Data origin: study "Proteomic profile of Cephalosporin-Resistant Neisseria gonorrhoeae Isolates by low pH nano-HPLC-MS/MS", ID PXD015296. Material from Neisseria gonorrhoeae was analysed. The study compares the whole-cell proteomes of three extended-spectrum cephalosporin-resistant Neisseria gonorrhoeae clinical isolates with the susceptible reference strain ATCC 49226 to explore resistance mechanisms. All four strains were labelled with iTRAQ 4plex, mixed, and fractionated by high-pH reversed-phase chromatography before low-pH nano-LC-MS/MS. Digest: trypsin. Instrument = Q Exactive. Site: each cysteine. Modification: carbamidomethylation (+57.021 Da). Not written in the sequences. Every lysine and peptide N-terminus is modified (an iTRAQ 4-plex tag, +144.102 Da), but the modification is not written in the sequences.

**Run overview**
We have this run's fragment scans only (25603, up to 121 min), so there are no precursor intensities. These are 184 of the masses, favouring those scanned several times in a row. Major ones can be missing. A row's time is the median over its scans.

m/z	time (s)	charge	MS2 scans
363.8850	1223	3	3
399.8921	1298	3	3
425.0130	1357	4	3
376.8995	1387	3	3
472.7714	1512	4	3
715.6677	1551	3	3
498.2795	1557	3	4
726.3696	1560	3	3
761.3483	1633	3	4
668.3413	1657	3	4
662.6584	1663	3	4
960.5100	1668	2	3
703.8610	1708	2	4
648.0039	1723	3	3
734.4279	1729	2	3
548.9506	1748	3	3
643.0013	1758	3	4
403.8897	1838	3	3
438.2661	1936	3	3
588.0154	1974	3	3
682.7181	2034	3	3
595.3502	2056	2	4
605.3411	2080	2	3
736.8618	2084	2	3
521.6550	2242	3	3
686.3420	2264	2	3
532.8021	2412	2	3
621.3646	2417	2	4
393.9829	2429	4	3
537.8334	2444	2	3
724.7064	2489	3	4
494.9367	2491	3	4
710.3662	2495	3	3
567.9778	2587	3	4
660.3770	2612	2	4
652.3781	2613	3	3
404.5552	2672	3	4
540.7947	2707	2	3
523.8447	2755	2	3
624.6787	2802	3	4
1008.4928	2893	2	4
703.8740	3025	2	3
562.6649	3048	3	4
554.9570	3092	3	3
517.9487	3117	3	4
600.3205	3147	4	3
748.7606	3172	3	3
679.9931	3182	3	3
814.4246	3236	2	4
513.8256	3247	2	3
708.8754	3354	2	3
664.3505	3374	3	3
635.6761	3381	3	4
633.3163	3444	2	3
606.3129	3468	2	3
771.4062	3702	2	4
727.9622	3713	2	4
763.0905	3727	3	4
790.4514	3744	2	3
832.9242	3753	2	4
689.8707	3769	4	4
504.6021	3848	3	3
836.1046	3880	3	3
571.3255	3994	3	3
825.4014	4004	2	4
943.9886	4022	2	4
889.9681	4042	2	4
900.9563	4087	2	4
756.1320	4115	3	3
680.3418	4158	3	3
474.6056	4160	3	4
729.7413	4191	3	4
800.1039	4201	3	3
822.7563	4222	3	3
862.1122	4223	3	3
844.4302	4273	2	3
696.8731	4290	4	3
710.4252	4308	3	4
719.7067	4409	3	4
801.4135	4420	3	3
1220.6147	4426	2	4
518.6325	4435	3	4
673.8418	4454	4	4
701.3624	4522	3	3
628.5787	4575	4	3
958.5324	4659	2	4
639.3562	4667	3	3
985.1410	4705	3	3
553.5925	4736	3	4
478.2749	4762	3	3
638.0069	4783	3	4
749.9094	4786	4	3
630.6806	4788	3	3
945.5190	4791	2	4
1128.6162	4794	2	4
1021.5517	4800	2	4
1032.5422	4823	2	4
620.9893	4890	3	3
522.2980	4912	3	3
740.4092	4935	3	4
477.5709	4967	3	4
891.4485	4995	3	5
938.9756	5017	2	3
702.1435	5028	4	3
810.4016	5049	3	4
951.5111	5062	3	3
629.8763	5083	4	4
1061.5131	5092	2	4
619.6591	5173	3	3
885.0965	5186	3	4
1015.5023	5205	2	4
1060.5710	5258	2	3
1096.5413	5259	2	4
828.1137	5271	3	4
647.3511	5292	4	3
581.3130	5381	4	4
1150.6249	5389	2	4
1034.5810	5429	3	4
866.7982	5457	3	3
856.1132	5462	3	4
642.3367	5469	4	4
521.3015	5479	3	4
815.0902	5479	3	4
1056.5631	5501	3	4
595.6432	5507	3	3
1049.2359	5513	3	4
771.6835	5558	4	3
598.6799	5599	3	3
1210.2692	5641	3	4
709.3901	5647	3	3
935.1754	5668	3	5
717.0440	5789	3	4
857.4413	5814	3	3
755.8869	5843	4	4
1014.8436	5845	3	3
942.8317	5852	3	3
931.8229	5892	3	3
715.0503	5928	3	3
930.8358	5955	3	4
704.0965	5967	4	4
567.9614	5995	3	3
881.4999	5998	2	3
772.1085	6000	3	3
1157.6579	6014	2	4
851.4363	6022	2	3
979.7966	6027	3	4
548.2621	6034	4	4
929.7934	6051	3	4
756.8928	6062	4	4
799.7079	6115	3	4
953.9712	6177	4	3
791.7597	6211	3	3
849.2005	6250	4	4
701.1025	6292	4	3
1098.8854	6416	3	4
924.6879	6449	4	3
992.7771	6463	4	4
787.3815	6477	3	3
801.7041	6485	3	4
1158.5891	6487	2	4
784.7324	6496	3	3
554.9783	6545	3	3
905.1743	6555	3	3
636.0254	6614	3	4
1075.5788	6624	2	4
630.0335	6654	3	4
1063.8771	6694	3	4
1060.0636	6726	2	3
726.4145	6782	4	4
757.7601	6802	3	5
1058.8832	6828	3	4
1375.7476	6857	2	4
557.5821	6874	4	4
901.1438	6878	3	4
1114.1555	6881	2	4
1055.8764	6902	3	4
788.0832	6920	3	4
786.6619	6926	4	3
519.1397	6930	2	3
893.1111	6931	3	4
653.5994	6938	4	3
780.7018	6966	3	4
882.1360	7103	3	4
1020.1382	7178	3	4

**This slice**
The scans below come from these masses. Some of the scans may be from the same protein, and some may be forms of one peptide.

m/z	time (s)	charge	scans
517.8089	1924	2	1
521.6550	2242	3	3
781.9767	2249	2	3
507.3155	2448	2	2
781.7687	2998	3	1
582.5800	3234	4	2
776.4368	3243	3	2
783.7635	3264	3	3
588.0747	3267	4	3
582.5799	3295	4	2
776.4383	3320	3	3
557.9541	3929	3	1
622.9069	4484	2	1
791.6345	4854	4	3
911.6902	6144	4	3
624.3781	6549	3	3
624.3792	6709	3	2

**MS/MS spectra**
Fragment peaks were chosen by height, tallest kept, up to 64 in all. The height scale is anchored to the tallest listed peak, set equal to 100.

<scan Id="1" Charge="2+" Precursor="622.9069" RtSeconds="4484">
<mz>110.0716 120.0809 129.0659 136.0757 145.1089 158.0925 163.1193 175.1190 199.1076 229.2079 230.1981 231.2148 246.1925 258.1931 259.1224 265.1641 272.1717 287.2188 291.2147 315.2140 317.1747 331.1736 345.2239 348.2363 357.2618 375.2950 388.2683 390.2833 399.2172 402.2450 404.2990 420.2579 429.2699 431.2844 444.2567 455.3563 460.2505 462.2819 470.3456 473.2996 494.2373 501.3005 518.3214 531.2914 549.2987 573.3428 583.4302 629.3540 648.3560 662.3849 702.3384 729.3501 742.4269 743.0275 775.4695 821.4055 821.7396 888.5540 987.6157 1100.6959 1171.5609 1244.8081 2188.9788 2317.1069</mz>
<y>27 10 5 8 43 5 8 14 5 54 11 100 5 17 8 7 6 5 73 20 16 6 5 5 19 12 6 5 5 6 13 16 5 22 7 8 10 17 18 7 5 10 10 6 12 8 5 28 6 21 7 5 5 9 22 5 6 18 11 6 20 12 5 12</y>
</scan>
Best candidate: LVILLEEK
Probability: 99%
Could also be: none
From: DNA-binding protein (E8M63_04575, A0A1D3ENE8)
Peaks accounted for: 145.1089 intact tag | 230.1981 a1 | 258.1931 b1 | 291.2147 y1 | 357.2618 b2 | 402.2450 y2-H2O | 420.2579 y2 | 470.3456 b3 | 531.2914 y3-H2O | 549.2987 y3 | 583.4302 b4 | 662.3849 y4 | 775.4695 y5 | 888.5540 y6 | 987.6157 y7 | 1244.8081 precursor

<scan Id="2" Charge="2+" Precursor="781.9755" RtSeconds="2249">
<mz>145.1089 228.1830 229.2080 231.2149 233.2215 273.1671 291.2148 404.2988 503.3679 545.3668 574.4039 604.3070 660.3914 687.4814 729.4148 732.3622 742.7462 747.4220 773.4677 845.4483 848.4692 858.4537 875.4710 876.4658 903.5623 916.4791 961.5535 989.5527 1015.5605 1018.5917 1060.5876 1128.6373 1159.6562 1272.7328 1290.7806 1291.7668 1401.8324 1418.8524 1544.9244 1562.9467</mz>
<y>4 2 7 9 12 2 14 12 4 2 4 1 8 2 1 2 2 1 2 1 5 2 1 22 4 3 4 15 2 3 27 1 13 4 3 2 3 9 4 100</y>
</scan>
Best candidate: QKDSEIAVLK
Probability: 99%
Could also be: none
From: DNA-binding protein (E8M63_04575, A0A1D3ENE8)
Peaks accounted for: 145.1089 intact tag | 273.1671 b1 | 291.2148 y1 | 404.2988 y2 | 503.3679 y3 | 545.3668 b2 | 574.4039 y4 | 604.3070 int(KDSE) | 660.3914 b3 | 687.4814 y5 | 729.4148 b4-H2O | 747.4220 b4 | 773.4677 precursor-NH3^2 | 848.4692 a5 | 858.4537 b5-H2O | 876.4658 b5 | 903.5623 y7 | 961.5535 a6 | 989.5527 b6 | 1018.5917 y8 | 1060.5876 b7 | 1159.6562 b8 | 1272.7328 b9 | 1290.7806 y9 | 1562.9467 precursor

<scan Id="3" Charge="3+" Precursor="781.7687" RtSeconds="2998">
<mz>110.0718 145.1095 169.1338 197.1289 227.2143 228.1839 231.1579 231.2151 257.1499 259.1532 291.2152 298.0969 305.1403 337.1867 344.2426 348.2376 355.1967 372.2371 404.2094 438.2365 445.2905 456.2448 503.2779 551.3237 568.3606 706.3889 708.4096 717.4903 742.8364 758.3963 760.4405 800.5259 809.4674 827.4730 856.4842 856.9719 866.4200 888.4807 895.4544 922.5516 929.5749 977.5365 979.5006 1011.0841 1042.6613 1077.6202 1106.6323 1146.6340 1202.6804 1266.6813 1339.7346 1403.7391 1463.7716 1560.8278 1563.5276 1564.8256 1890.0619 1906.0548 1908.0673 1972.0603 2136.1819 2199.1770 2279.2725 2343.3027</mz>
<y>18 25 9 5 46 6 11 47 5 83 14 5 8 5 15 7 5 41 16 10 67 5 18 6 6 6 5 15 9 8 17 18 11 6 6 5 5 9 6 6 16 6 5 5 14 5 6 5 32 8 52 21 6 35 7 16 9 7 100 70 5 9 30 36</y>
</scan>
Best candidate: NIPVGTTIHCIEM[+15.9949]KPGK
Probability: 99%
Could also be: none
From: Large ribosomal subunit protein uL2 (rplB, Q5F5T0)
Peaks accounted for: 110.0718 immonium H | 145.1095 intact tag | 231.1579 a1 | 259.1532 b1 | 291.2152 y1 | 344.2426 a2 | 348.2376 y2 | 355.1967 int(PVGT) | 372.2371 b2 | 445.2905 y3 | 456.2448 int(PVGTT) | 568.3606 b4 | 717.4903 y4 | 760.4405 precursor-CH4SO^3 | 800.5259 y5-CH4SO | 809.4674 b7-H2O | 827.4730 b7 | 888.4807 y13^2 | 922.5516 b8-H2O | 977.5365 y15-H2O^2 | 1077.6202 b9 | 1202.6804 y8-CH4SO | 1266.6813 y8 | 1339.7346 y9-CH4SO | 1403.7391 y9 | 1908.0673 y15-CH4SO | 1972.0603 y15 | 2343.3027 precursor

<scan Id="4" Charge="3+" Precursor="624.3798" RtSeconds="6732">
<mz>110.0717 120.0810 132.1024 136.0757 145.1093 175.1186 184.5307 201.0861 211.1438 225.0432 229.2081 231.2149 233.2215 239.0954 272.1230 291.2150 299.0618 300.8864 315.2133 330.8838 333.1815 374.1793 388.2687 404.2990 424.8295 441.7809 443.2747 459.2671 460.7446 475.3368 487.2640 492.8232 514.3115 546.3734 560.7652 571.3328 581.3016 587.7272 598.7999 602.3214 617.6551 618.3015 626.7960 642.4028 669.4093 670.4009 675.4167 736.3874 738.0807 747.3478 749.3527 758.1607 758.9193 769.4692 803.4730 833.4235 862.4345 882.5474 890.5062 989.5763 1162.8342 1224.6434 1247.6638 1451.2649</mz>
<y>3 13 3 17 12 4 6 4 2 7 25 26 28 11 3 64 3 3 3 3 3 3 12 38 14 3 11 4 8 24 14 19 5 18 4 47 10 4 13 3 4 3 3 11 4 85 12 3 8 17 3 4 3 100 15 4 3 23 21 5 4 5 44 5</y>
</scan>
Best candidate: GIQAGVVLVSGAEAAIK
Probability: 99%
Could also be: none
From: Large ribosomal subunit protein uL2 (rplB, Q5F5T0)
Peaks accounted for: 145.1093 intact tag | 201.0861 int(AE) | 272.1230 int(AEA) | 291.2150 y1 | 315.2133 b2 | 404.2990 y2 | 443.2747 b3 | 475.3368 y3 | 514.3115 b4 | 546.3734 y4 | 571.3328 b5 | 642.4028 a6 | 670.4009 b6 | 675.4167 y5 | 769.4692 b7 | 803.4730 y7 | 882.5474 b8 | 890.5062 y8 | 989.5763 y9

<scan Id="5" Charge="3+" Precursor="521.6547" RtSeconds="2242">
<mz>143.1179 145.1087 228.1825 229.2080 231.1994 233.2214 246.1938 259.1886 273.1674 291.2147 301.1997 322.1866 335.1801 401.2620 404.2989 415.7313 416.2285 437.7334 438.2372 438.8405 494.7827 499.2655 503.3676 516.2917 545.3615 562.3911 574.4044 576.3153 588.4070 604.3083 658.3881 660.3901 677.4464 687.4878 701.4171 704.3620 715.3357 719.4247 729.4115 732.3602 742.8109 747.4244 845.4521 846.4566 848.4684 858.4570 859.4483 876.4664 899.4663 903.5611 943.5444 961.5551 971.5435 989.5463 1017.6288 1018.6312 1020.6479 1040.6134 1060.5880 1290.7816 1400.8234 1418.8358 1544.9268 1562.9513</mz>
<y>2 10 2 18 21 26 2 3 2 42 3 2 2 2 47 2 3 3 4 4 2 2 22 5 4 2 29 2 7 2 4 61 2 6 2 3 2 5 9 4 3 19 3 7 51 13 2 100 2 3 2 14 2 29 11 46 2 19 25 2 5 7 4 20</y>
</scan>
Same neutral mass as scan 2, in a different charge state and at about the same time. The peaks in common include that scan's b7, y1, y2, y3, y4, y5, y7 and y9.
Best candidate: QKDSEIAVLK
Probability: 99%
Could also be: none
From: DNA-binding protein (E8M63_04575, A0A1D3ENE8)
Peaks accounted for: 145.1087 intact tag | 273.1674 b1 | 291.2147 y1 | 322.1866 b3-NH3^2 | 404.2989 y2 | 503.3676 y3 | 545.3615 b2 | 574.4044 y4 | 604.3083 int(KDSE) | 660.3901 b3 | 687.4878 y5 | 719.4247 a4 | 729.4115 b4-H2O | 747.4244 b4 | 848.4684 a5 | 858.4570 b5-H2O | 876.4664 b5 | 903.5611 y7 | 961.5551 a6 | 971.5435 b6-H2O | 989.5463 b6 | 1060.5880 b7 | 1290.7816 y9 | 1562.9513 precursor

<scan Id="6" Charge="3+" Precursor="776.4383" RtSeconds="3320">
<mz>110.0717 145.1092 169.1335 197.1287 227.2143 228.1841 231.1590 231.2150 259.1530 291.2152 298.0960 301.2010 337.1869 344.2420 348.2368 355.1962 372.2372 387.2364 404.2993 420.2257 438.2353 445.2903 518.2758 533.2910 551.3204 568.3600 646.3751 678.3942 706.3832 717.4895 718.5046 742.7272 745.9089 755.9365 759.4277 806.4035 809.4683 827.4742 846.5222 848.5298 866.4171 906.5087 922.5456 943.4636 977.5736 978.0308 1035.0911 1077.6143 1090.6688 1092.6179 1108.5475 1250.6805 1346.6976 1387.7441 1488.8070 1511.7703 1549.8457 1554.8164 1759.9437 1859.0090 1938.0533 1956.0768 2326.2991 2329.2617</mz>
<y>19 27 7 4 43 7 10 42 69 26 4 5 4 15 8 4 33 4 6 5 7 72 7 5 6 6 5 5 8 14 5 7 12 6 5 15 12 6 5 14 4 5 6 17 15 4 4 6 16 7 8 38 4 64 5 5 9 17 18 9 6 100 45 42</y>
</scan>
Compared with scan 3, the neutral mass is about 15.99 Da lighter. Recurring here: that scan's b2, b4, b7, b9, y1, y2, y3 and y4. Moved by the same mass: scan 3's y8 to 1250.6805, y9 to 1387.7441, y15 to 1956.0768.
Best candidate: NIPVGTTIHCIEMKPGK
Probability: 99%
Could also be: none
From: Large ribosomal subunit protein uL2 (rplB, Q5F5T0)
Peaks accounted for: 110.0717 immonium H | 145.1092 intact tag | 169.1335 int(PV-CO) | 197.1287 int(PV) | 231.1590 a1 | 259.1530 b1 | 291.2152 y1 | 298.0960 int(HC) | 344.2420 a2 | 348.2368 y2 | 355.1962 int(PVGT) | 372.2372 b2 | 445.2903 y3 | 533.2910 int(EMK) | 568.3600 b4 | 646.3751 int(IEMK) | 717.4895 y4 | 809.4683 b7-H2O | 827.4742 b7 | 848.5298 y5 | 922.5456 b8-H2O | 977.5736 y6 | 1035.0911 y16^2 | 1077.6143 b9 | 1090.6688 y7 | 1250.6805 y8 | 1387.7441 y9 | 1759.9437 y13 | 1859.0090 y14 | 1938.0533 y15-H2O | 1956.0768 y15

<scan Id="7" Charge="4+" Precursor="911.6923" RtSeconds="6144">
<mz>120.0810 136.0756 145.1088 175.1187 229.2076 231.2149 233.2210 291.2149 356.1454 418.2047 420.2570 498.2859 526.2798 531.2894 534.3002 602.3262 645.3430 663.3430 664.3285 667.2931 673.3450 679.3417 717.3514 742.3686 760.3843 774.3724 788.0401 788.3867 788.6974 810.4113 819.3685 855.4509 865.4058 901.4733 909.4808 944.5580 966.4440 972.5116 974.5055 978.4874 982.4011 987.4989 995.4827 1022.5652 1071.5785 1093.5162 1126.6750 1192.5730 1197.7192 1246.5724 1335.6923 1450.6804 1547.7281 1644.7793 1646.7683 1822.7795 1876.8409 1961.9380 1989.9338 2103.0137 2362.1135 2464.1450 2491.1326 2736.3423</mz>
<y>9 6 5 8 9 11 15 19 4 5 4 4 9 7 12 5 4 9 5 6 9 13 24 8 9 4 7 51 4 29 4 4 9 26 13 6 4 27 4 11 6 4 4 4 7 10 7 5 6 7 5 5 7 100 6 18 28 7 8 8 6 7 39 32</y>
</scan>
Best candidate: SFFFSIGDNTNNHHNIIGSDEMLVFENEK
Probability: 99%
Could also be: none
From: DNA-binding protein (E8M63_04575, A0A1D3ENE8)
Peaks accounted for: 120.0810 immonium F | 145.1088 intact tag | 291.2149 y1 | 420.2570 y2 | 498.2859 a3 | 526.2798 b3 | 534.3002 y3 | 663.3430 y4 | 673.3450 b4 | 742.3686 b5-H2O | 760.3843 b5 | 788.0401 b20^3 | 810.4113 y5 | 855.4509 b6-H2O | 909.4808 y6 | 1022.5652 y7 | 1192.5730 y19^2 | 1876.8409 b15 | 1961.9380 a16 | 1989.9338 b16 | 2103.0137 b17 | 2362.1135 b20 | 2491.1326 b21

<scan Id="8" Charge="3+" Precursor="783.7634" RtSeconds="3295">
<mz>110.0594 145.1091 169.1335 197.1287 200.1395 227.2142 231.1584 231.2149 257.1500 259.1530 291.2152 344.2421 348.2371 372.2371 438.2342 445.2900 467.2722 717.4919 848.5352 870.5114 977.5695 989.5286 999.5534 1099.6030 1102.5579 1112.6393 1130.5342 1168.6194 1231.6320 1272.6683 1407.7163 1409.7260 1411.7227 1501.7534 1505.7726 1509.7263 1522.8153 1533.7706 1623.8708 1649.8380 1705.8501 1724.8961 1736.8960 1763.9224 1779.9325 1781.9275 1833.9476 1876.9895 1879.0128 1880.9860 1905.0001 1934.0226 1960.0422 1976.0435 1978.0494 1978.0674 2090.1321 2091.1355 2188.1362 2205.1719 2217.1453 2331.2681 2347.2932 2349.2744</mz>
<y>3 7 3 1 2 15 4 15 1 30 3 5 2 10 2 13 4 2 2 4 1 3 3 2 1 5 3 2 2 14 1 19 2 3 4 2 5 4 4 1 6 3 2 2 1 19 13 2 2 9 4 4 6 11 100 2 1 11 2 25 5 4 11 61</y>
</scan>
Against scan 6, this peptide measures about 21.98 Da heavier. Recurring here: scan 6's b1, b2, y1, y2, y3, y4 and y5. Shifted by that mass: that scan's y6 to 999.5534, y7 to 1112.6393, y8 to 1272.6683, y9 to 1409.7260, y13 to 1781.9275.
Best candidate: NIPVGTTIHCIEMKPGK + a sodium ion in place of a proton (+21.982 Da) (site open)
Probability: 90%
Could also be: none
From: Large ribosomal subunit protein uL2 (rplB, Q5F5T0)
Peaks accounted for: 145.1091 intact tag | 169.1335 int(PV-CO) | 197.1287 int(PV) | 231.1584 a1 | 259.1530 b1 | 291.2152 y1 | 344.2421 a2 | 348.2371 y2 | 372.2371 b2 | 445.2900 y3 | 717.4919 y4 | 848.5352 y5 | 989.5286 y15^2 | 999.5534 y6 | 1112.6393 y7 | 1272.6683 y8 | 1409.7260 y9 | 1501.7534 b12 | 1505.7726 y10-NH3 | 1522.8153 y10 | 1623.8708 y11 | 1724.8961 y12 | 1763.9224 y13-H2O | 1781.9275 y13 | 1880.9860 y14 | 1905.0001 b14 | 1960.0422 y15-H2O | 1978.0494 y15 | 2091.1355 y16 | 2349.2744 precursor

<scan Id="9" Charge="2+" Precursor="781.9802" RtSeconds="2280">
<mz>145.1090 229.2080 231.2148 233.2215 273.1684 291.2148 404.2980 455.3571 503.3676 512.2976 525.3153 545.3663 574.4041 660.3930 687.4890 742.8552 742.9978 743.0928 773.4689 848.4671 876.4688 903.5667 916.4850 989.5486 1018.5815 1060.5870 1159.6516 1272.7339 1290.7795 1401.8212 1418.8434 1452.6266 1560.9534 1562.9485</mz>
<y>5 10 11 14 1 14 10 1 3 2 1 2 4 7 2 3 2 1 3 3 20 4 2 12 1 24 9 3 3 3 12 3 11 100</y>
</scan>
The same neutral mass as scan 5, in a different charge state. Recurring here: that scan's b7, y1, y2, y3, y4, y5, y7 and y9.
Best candidate: QKDSEIAVLK
Probability: 99%
Could also be: none
From: DNA-binding protein (E8M63_04575, A0A1D3ENE8)
Peaks accounted for: 145.1090 intact tag | 273.1684 b1 | 291.2148 y1 | 404.2980 y2 | 503.3676 y3 | 545.3663 b2 | 574.4041 y4 | 660.3930 b3 | 687.4890 y5 | 773.4689 precursor-NH3^2 | 848.4671 a5 | 876.4688 b5 | 903.5667 y7 | 989.5486 b6 | 1018.5815 y8 | 1060.5870 b7 | 1159.6516 b8 | 1272.7339 b9 | 1290.7795 y9 | 1562.9485 precursor

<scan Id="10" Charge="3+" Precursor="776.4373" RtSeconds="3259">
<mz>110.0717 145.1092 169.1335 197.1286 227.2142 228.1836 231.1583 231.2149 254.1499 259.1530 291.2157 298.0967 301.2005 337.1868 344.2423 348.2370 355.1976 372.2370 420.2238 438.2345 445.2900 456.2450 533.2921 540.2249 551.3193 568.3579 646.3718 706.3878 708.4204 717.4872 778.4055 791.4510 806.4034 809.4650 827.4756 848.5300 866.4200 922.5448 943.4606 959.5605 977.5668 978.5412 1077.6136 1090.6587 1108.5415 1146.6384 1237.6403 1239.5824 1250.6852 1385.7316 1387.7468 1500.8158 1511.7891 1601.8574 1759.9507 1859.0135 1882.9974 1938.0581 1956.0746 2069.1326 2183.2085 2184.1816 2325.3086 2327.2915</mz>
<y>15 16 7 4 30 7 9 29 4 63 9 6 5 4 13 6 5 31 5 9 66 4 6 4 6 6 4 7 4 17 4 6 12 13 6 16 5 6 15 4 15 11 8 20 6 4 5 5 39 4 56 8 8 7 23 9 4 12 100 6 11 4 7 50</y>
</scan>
The same precursor as scan 6. The peaks in common include scan 6's y5, y6, y7, y8, y9, y13, y14 and y15.
Best candidate: NIPVGTTIHCIEMKPGK
Probability: 99%
Could also be: none
From: Large ribosomal subunit protein uL2 (rplB, Q5F5T0)
Peaks accounted for: 110.0717 immonium H | 145.1092 intact tag | 169.1335 int(PV-CO) | 197.1286 int(PV) | 231.1583 a1 | 254.1499 int(PVG) | 259.1530 b1 | 291.2157 y1 | 298.0967 int(HC) | 344.2423 a2 | 348.2370 y2 | 355.1976 int(PVGT) | 372.2370 b2 | 445.2900 y3 | 456.2450 int(PVGTT) | 533.2921 int(EMK) | 540.2249 int(HCIE) | 568.3579 b4 | 646.3718 int(IEMK) | 708.4204 b6-H2O | 717.4872 y4 | 809.4650 b7-H2O | 827.4756 b7 | 848.5300 y5 | 922.5448 b8-H2O | 959.5605 y6-H2O | 977.5668 y6 | 978.5412 y15^2 | 1077.6136 b9 | 1090.6587 y7 | 1237.6403 b10 | 1250.6852 y8 | 1387.7468 y9 | 1500.8158 y10 | 1601.8574 y11 | 1759.9507 y13 | 1859.0135 y14 | 1882.9974 b14 | 1938.0581 y15-H2O | 1956.0746 y15 | 2069.1326 y16 | 2327.2915 precursor

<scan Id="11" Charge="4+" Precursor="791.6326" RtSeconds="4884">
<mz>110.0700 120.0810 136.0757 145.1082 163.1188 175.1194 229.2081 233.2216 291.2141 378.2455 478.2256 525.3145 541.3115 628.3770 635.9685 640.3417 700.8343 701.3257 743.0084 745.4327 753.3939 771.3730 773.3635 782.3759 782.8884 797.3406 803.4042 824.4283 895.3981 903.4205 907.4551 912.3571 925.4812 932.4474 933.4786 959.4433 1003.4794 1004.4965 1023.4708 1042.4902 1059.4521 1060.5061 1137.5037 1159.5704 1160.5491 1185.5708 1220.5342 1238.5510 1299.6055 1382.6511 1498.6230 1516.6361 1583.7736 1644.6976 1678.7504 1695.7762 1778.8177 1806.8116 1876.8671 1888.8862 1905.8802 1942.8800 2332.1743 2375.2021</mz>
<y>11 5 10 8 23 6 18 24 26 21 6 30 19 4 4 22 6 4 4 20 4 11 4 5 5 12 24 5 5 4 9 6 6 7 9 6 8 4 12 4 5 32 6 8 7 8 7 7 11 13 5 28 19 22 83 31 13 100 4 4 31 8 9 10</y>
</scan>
Best candidate: EVN[+0.9840]QWTQEEMAEKLEMSVNGYSK
Probability: 55%
Could also be: none
From: DNA-binding protein (E8M63_04575, A0A1D3ENE8), if the peptide is right
Peaks accounted for: 136.0757 immonium Y | 145.1082 intact tag | 291.2141 y1 | 378.2455 y2 | 541.3115 y3 | 903.4205 b6 | 1003.4794 b14^2 | 1160.5491 b8

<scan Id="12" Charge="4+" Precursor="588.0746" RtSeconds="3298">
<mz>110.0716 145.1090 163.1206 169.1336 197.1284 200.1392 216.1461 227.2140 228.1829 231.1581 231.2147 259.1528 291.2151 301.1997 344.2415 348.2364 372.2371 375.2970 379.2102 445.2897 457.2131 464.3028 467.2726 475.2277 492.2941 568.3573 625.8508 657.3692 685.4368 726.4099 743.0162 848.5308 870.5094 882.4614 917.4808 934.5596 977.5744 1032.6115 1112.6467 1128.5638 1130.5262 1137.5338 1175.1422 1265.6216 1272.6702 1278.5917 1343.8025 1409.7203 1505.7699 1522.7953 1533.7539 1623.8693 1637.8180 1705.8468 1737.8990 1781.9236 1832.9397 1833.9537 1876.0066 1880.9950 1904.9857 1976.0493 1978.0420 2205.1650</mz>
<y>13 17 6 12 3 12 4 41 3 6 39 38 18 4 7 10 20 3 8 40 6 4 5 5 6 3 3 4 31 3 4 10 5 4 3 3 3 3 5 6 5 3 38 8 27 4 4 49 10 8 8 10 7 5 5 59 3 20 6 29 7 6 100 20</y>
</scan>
The same neutral mass as scan 8, at another charge and at about the same time. Shared peaks include scan 8's y7, y8, y9, y10, y11, y13, y14 and y15.
Best candidate: NIPVGTTIHCIEMKPGK + a sodium ion in place of a proton (+21.982 Da) (site open)
Probability: 90%
Could also be: none
From: Large ribosomal subunit protein uL2 (rplB, Q5F5T0)
Peaks accounted for: 110.0716 immonium H | 145.1090 intact tag | 169.1336 int(PV-CO) | 197.1284 int(PV) | 231.1581 a1 | 259.1528 b1 | 291.2151 y1 | 344.2415 a2 | 348.2364 y2 | 372.2371 b2 | 445.2897 y3 | 568.3573 b4 | 848.5308 y5 | 882.4614 y13-H2O^2 | 1112.6467 y7 | 1175.1422 precursor^2 | 1272.6702 y8 | 1409.7203 y9 | 1505.7699 y10-NH3 | 1522.7953 y10 | 1623.8693 y11 | 1781.9236 y13 | 1880.9950 y14 | 1904.9857 b14 | 1978.0420 y15

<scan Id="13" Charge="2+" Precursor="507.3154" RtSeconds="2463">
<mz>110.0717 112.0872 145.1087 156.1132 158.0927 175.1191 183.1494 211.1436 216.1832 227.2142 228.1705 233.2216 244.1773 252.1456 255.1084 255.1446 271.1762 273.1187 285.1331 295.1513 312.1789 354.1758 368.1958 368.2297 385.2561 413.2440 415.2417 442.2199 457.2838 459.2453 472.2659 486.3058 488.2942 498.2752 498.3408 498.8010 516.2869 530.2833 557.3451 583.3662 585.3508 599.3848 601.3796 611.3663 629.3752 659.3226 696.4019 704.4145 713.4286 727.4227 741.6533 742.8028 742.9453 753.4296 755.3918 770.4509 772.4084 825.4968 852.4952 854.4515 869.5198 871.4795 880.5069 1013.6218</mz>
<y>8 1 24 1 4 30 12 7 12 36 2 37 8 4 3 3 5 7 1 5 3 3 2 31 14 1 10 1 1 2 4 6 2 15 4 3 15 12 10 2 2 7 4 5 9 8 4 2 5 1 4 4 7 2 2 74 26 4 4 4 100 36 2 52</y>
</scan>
Best candidate: VGNTLPIR
Probability: 99%
Could also be: none
From: Large ribosomal subunit protein uL2 (rplB, Q5F5T0)
Peaks accounted for: 112.0872 immonium R-NH3 | 145.1087 intact tag | 158.0927 y1-NH3 | 175.1191 y1 | 216.1832 a1 | 244.1773 b1 | 255.1084 int(GNT-H2O) | 271.1762 y2-NH3 | 273.1187 int(GNT) | 368.2297 y3-NH3 | 385.2561 y3 | 415.2417 b3 | 488.2942 a4 | 498.2752 b4-H2O | 498.3408 y4 | 498.8010 precursor-NH3^2 | 516.2869 b4 | 599.3848 y5 | 601.3796 a5 | 611.3663 b5-H2O | 629.3752 b5 | 696.4019 y6-NH3 | 713.4286 y6 | 753.4296 y7-NH3 | 770.4509 y7 | 1013.6218 precursor
Probably co-isolated: VLEAFHR [z=2] - 312.1789 y2 | 459.2453 y3 | 486.3058 b3 | 530.2833 y4 | 557.3451 b4 | 659.3226 y5 | 772.4084 y6

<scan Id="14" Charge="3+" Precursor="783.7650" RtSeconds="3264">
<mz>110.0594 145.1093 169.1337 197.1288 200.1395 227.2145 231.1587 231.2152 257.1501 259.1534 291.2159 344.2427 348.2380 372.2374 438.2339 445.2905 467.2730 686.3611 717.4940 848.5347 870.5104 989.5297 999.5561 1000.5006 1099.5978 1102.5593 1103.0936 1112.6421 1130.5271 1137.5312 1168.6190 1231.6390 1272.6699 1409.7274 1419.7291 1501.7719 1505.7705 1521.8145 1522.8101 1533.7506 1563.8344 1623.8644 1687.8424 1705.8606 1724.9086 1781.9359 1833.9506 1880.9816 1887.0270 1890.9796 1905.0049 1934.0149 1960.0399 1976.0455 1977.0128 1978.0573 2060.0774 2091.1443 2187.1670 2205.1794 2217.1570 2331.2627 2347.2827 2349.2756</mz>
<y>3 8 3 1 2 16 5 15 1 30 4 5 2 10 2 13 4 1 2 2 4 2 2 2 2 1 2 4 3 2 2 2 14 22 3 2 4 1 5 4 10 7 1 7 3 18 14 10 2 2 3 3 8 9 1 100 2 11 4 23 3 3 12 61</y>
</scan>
Same neutral mass as scan 12, in a different charge state. The peaks in common include scan 12's y5, y7, y8, y9, y10, y11, y13 and y15.
Best candidate: NIPVGTTIHCIEMKPGK with a sodium ion in place of a proton (+21.982 Da); the site is not settled
Probability: 90%
Could also be: none
From: Large ribosomal subunit protein uL2 (rplB, Q5F5T0)
Peaks accounted for: 145.1093 intact tag | 169.1337 int(PV-CO) | 197.1288 int(PV) | 231.1587 a1 | 259.1534 b1 | 291.2159 y1 | 344.2427 a2 | 348.2380 y2 | 372.2374 b2 | 445.2905 y3 | 717.4940 y4 | 848.5347 y5 | 989.5297 y15^2 | 999.5561 y6 | 1112.6421 y7 | 1272.6699 y8 | 1409.7274 y9 | 1501.7719 b12 | 1522.8101 y10 | 1623.8644 y11 | 1724.9086 y12 | 1781.9359 y13 | 1905.0049 b14 | 1960.0399 y15-H2O | 1978.0573 y15 | 2091.1443 y16 | 2349.2756 precursor

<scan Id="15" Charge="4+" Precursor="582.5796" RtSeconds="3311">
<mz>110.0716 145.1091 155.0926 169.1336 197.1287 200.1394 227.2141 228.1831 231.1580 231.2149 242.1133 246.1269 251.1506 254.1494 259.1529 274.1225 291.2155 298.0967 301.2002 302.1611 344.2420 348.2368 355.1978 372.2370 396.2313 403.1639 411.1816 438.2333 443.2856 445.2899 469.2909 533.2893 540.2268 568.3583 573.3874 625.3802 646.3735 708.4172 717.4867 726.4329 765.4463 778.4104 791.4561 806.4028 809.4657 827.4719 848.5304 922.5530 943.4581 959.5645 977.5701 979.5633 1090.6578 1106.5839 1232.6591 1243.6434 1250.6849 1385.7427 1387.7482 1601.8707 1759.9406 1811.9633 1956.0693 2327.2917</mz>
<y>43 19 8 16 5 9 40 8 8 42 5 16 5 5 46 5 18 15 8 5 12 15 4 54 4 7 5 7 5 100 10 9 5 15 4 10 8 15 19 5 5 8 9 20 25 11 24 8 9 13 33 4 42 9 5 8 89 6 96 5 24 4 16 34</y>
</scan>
Same neutral mass as scan 10, at another charge. Recurring here: that scan's y5, y6, y7, y8, y9, y11, y13 and y15.
Best candidate: NIPVGTTIHCIEMKPGK
Probability: 99%
Could also be: none
From: Large ribosomal subunit protein uL2 (rplB, Q5F5T0)
Peaks accounted for: 110.0716 immonium H | 145.1091 intact tag | 169.1336 int(PV-CO) | 197.1287 int(PV) | 231.1580 a1 | 246.1269 int(CI-CO) | 251.1506 int(IH) | 254.1494 int(PVG) | 259.1529 b1 | 274.1225 int(CI) | 291.2155 y1 | 298.0967 int(HC) | 344.2420 a2 | 348.2368 y2 | 355.1978 int(PVGT) | 372.2370 b2 | 403.1639 int(CIE) | 411.1816 int(IHC) | 445.2899 y3 | 469.2909 b3 | 533.2893 int(EMK) | 540.2268 int(HCIE) | 568.3583 b4 | 625.3802 b5 | 646.3735 int(IEMK) | 708.4172 b6-H2O | 717.4867 y4 | 726.4329 b6 | 809.4657 b7-H2O | 827.4719 b7 | 848.5304 y5 | 922.5530 b8-H2O | 959.5645 y6-H2O | 977.5701 y6 | 1090.6578 y7 | 1250.6849 y8 | 1387.7482 y9 | 1601.8707 y11 | 1759.9406 y13 | 1956.0693 y15 | 2327.2917 precursor

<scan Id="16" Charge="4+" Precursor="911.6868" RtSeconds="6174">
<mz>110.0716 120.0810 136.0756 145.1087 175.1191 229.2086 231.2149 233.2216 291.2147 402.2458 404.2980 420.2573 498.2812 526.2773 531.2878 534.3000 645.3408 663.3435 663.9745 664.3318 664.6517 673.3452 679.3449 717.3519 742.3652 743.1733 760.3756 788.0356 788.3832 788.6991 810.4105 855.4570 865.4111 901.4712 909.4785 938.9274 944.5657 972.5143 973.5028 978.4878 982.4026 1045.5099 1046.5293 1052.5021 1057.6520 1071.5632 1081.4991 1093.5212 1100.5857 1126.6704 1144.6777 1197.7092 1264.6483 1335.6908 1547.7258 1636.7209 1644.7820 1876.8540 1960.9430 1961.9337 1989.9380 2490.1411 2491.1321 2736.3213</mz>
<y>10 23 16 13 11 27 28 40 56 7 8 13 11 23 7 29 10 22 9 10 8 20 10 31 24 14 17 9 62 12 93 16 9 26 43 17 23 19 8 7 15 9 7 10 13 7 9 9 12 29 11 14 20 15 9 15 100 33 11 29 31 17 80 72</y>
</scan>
The same precursor as scan 7. Recurring here: that scan's b20^3, b21, y1, y2, y3, y4, y5 and y6.
Best candidate: SFFFSIGDNTNNHHNIIGSDEMLVFENEK
Probability: 99%
Could also be: none
From: DNA-binding protein (E8M63_04575, A0A1D3ENE8)
Peaks accounted for: 110.0716 immonium H | 120.0810 immonium F | 145.1087 intact tag | 291.2147 y1 | 402.2458 y2-H2O | 420.2573 y2 | 498.2812 a3 | 526.2773 b3 | 534.3000 y3 | 663.3435 y4 | 673.3452 b4 | 742.3652 b5-H2O | 760.3756 b5 | 788.0356 b20^3 | 810.4105 y5 | 855.4570 b6-H2O | 909.4785 y6 | 938.9274 b15^2 | 1045.5099 b8 | 1876.8540 b15 | 1961.9337 a16 | 1989.9380 b16 | 2491.1321 b21

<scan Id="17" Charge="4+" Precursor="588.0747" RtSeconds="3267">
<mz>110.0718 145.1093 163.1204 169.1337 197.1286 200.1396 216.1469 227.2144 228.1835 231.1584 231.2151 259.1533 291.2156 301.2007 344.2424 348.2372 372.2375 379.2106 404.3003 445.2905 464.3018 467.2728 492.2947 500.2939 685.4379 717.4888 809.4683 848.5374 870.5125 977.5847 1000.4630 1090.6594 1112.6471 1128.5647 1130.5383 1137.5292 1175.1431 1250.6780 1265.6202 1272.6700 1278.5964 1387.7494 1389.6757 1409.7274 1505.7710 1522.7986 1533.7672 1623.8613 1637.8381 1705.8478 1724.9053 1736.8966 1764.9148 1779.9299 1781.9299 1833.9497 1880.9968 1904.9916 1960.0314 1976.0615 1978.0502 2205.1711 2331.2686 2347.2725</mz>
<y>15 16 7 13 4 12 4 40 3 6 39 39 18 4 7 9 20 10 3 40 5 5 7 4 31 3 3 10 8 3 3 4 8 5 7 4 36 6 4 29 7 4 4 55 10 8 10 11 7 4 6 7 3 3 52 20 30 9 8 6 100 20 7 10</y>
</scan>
The same precursor as scan 12. The peaks in common include that scan's y3, y7, y8, y9, y11, y13, y14 and y15.
Best candidate: NIPVGTTIHCIEMKPGK and a sodium ion in place of a proton (+21.982 Da), position not fixed by the fragments
Probability: 90%
Could also be: none
From: Large ribosomal subunit protein uL2 (rplB, Q5F5T0)
Peaks accounted for: 110.0718 immonium H | 145.1093 intact tag | 169.1337 int(PV-CO) | 197.1286 int(PV) | 231.1584 a1 | 259.1533 b1 | 291.2156 y1 | 344.2424 a2 | 348.2372 y2 | 372.2375 b2 | 445.2905 y3 | 717.4888 y4 | 809.4683 b7-H2O | 1112.6471 y7 | 1175.1431 precursor^2 | 1272.6700 y8 | 1409.7274 y9 | 1623.8613 y11 | 1724.9053 y12 | 1764.9148 y13-NH3 | 1781.9299 y13 | 1880.9968 y14 | 1904.9916 b14 | 1960.0314 y15-H2O | 1978.0502 y15

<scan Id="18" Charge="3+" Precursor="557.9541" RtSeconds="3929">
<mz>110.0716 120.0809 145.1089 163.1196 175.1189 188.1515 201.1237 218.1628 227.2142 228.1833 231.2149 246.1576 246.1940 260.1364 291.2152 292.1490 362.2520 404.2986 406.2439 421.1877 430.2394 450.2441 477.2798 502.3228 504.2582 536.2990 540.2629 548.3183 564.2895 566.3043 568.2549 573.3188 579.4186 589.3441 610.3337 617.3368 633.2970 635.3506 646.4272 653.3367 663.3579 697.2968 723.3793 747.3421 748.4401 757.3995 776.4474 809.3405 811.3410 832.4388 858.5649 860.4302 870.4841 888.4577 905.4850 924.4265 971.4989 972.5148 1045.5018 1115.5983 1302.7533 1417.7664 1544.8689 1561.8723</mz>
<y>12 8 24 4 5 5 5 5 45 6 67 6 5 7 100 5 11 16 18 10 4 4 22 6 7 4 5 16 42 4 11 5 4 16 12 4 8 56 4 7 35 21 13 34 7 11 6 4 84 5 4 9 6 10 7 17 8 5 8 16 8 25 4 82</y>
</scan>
Best candidate: M[+15.9949]EFENIISAADK
Probability: 99%
Could also be: none
From: Acetylglutamate kinase (argB, Q5F8D8)
Peaks accounted for: 120.0809 immonium F | 145.1089 intact tag | 291.2152 y1 | 292.1490 b1 | 406.2439 y2 | 421.1877 b2 | 477.2798 y3 | 504.2582 b3-CH4SO | 540.2629 a3 | 548.3183 y4 | 568.2549 b3 | 617.3368 y5-H2O | 633.2970 b4-CH4SO | 635.3506 y5 | 697.2968 b4 | 747.3421 b5-CH4SO | 748.4401 y6 | 811.3410 b5 | 860.4302 b6-CH4SO | 924.4265 b6
Probably co-isolated: FTGNVLEISGM[+15.9949]AK [z=3] - 362.2520 y2 | 450.2441 b3 | 564.2895 b4 | 663.3579 b5 | 776.4474 b6 | 905.4850 b7

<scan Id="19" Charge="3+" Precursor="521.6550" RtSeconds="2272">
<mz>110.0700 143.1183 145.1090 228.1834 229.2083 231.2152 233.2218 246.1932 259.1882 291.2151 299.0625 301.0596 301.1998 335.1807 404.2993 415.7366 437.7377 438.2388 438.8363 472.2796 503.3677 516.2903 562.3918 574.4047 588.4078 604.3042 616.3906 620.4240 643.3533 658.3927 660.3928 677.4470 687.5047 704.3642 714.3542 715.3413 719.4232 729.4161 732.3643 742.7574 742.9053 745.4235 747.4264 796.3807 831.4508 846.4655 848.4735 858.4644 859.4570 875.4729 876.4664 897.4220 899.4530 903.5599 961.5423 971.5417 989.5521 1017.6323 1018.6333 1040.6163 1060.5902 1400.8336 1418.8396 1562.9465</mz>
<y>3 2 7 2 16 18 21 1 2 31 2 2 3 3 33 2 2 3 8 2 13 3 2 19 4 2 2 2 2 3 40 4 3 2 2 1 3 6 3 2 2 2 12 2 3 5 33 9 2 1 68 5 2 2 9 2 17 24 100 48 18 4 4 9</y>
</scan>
Same precursor as scan 5. Shared peaks include scan 5's b5, b6, b7, y1, y2, y3, y4 and y7.
Best candidate: QKDSEIAVLK
Probability: 99%
Could also be: none
From: DNA-binding protein (E8M63_04575, A0A1D3ENE8)
Peaks accounted for: 145.1090 intact tag | 291.2151 y1 | 404.2993 y2 | 503.3677 y3 | 574.4047 y4 | 604.3042 int(KDSE) | 660.3928 b3 | 729.4161 b4-H2O | 747.4264 b4 | 848.4735 a5 | 858.4644 b5-H2O | 876.4664 b5 | 903.5599 y7 | 971.5417 b6-H2O | 989.5521 b6 | 1060.5902 b7 | 1562.9465 precursor

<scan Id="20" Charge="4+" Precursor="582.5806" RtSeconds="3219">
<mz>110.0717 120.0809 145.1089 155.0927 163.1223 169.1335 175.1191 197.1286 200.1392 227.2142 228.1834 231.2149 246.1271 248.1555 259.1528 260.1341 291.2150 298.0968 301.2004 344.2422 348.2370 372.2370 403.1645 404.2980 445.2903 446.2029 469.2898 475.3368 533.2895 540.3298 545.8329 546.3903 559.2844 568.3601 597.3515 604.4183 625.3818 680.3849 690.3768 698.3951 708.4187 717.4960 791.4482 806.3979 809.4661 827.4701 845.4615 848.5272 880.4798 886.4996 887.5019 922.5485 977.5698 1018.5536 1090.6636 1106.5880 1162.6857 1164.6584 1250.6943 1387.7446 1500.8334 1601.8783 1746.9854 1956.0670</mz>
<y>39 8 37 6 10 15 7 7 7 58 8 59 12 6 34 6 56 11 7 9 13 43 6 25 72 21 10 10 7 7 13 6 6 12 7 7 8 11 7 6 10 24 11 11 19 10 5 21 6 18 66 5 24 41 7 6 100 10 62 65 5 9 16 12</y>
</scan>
The same neutral mass as scan 6, at another charge, but 2 min earlier. Recurring here: scan 6's y3, y4, y5, y6, y7, y8, y9 and y15.
Best candidate: NIPVGTTIHCIEMKPGK
Probability: 99%
Could also be: none
From: Large ribosomal subunit protein uL2 (rplB, Q5F5T0)
Peaks accounted for: 110.0717 immonium H | 145.1089 intact tag | 169.1335 int(PV-CO) | 197.1286 int(PV) | 259.1528 b1 | 291.2150 y1 | 298.0968 int(HC) | 344.2422 a2 | 348.2370 y2 | 372.2370 b2 | 403.1645 int(CIE) | 445.2903 y3 | 469.2898 b3 | 533.2895 int(EMK) | 545.8329 y7^2 | 568.3601 b4 | 625.3818 b5 | 708.4187 b6-H2O | 717.4960 y4 | 809.4661 b7-H2O | 827.4701 b7 | 848.5272 y5 | 880.4798 y13^2 | 922.5485 b8-H2O | 977.5698 y6 | 1090.6636 y7 | 1250.6943 y8 | 1387.7446 y9 | 1500.8334 y10 | 1601.8783 y11 | 1956.0670 y15

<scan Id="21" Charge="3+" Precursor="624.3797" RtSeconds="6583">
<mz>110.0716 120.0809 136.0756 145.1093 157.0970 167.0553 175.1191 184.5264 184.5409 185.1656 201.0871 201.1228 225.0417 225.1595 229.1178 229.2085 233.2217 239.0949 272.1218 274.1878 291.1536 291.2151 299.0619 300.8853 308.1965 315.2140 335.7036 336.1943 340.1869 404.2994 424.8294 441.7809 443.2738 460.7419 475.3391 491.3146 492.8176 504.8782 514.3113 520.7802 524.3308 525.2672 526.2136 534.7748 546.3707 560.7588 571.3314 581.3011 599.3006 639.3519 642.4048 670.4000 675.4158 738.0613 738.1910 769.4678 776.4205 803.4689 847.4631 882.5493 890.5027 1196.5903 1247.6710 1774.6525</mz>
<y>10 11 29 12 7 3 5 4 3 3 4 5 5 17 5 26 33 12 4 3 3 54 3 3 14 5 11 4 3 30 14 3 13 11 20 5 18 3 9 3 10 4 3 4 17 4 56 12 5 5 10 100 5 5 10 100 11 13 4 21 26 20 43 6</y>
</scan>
The same precursor as scan 4, but 2 min earlier. The peaks in common include scan 4's b8, y1, y2, y3, y4, y5, y7 and y8.
Best candidate: GIQAGVVLVSGAEAAIK
Probability: 99%
Could also be: none
From: Large ribosomal subunit protein uL2 (rplB, Q5F5T0)
Peaks accounted for: 145.1093 intact tag | 157.0970 int(GV) | 201.0871 int(AE) | 272.1218 int(AEA) | 274.1878 y1-NH3 | 291.2151 y1 | 315.2140 b2 | 404.2994 y2 | 443.2738 b3 | 475.3391 y3 | 514.3113 b4 | 546.3707 y4 | 571.3314 b5 | 642.4048 a6 | 670.4000 b6 | 675.4158 y5 | 769.4678 b7 | 803.4689 y7 | 882.5493 b8 | 890.5027 y8

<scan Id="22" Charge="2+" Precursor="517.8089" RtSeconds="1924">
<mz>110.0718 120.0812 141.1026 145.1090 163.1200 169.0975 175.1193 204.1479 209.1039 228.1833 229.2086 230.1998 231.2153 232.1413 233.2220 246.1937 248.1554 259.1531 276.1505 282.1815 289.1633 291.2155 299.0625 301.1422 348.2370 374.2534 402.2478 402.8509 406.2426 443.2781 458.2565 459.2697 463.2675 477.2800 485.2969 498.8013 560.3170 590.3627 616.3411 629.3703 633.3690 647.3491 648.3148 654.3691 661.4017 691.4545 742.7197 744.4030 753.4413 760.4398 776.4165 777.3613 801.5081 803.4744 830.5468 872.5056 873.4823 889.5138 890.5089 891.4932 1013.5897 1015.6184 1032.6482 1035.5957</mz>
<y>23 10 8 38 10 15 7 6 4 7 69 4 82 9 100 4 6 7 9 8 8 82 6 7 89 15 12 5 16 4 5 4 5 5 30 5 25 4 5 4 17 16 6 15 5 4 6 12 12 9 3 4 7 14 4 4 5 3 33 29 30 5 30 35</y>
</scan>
Best candidate: SGINLDK
Probability: 98%
Could also be: none
From: DNA-binding protein (E8M63_04575, A0A1D3ENE8)
Peaks accounted for: 145.1090 intact tag | 204.1479 a1 | 232.1413 b1 | 289.1633 b2 | 291.2155 y1 | 374.2534 a3 | 402.2478 b3 | 406.2426 y2 | 616.3411 y4-NH3 | 629.3703 b5 | 633.3690 y4 | 744.4030 b6 | 803.4744 y6

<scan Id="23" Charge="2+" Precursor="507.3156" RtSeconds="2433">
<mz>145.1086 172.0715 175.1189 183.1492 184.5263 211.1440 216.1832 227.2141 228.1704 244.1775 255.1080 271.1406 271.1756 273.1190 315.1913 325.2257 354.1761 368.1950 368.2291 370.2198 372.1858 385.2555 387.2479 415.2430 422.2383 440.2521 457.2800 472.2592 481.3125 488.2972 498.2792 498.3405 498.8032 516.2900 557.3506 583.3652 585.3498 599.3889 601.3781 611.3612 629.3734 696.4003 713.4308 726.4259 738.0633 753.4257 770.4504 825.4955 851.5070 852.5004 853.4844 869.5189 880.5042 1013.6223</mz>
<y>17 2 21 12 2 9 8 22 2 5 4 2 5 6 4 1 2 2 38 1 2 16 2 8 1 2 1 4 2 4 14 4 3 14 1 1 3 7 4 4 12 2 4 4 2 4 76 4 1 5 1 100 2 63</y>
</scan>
Same precursor as scan 13. The peaks in common include that scan's b4, b5, y1, y3, y4, y5, y6 and y7.
Best candidate: VGNTLPIR
Probability: 99%
Could also be: none
From: Large ribosomal subunit protein uL2 (rplB, Q5F5T0)
Peaks accounted for: 145.1086 intact tag | 172.0715 int(GN) | 175.1189 y1 | 183.1492 int(LP-CO) | 211.1440 int(LP) | 216.1832 a1 | 244.1775 b1 | 255.1080 int(GNT-H2O) | 271.1756 y2-NH3 | 273.1190 int(GNT) | 368.2291 y3-NH3 | 385.2555 y3 | 387.2479 a3 | 415.2430 b3 | 481.3125 y4-NH3 | 488.2972 a4 | 498.2792 b4-H2O | 498.3405 y4 | 498.8032 precursor-NH3^2 | 516.2900 b4 | 599.3889 y5 | 601.3781 a5 | 611.3612 b5-H2O | 629.3734 b5 | 696.4003 y6-NH3 | 713.4308 y6 | 726.4259 b6 | 753.4257 y7-NH3 | 770.4504 y7 | 1013.6223 precursor

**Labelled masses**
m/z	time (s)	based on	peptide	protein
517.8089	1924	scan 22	SGINLDK	DNA-binding protein (A0A1D3ENE8)
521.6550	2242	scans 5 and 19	QKDSEIAVLK	DNA-binding protein (A0A1D3ENE8)
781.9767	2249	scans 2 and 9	QKDSEIAVLK	DNA-binding protein (A0A1D3ENE8)
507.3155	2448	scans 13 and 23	VGNTLPIR	rplB
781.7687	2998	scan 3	NIPVGTTIHCIEM[+15.9949]KPGK	rplB
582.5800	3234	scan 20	NIPVGTTIHCIEMKPGK	rplB
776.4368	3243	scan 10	NIPVGTTIHCIEMKPGK	rplB
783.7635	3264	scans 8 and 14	NIPVGTTIHCIEMKPGK plus a sodium ion in place of a proton (+21.982 Da), site not determined	rplB
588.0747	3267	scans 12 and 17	NIPVGTTIHCIEMKPGK and a sodium ion in place of a proton (+21.982 Da), position not fixed by the fragments	rplB
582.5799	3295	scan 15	NIPVGTTIHCIEMKPGK	rplB
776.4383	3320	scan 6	NIPVGTTIHCIEMKPGK	rplB
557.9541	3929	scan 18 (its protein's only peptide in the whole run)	M[+15.9949]EFENIISAADK	argB (rests on one peptide)
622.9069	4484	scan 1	LVILLEEK	DNA-binding protein (A0A1D3ENE8)
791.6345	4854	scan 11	EVN[+0.9840]QWTQEEMAEKLEMSVNGYSK (uncertain)	DNA-binding protein (A0A1D3ENE8), if the peptide is right
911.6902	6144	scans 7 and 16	SFFFSIGDNTNNHHNIIGSDEMLVFENEK	DNA-binding protein (A0A1D3ENE8)
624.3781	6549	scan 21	GIQAGVVLVSGAEAAIK	rplB
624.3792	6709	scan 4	GIQAGVVLVSGAEAAIK	rplB

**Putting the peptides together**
- Scans 1, 2, 5, 7, 9, 16, 19 and 22: 4 peptides of DNA-binding protein (E8M63_04575, A0A1D3ENE8). These scans cover residues 40-46, 68-96, 110-119 and 121-128 of its 129 residues. Scan 11 may belong here too.
- Scans 3, 4, 6, 8, 10, 12, 13, 14, 15, 17, 20, 21 and 23: 3 peptides of Large ribosomal subunit protein uL2 (rplB, Q5F5T0). These scans cover residues 109-150 of its 277 residues.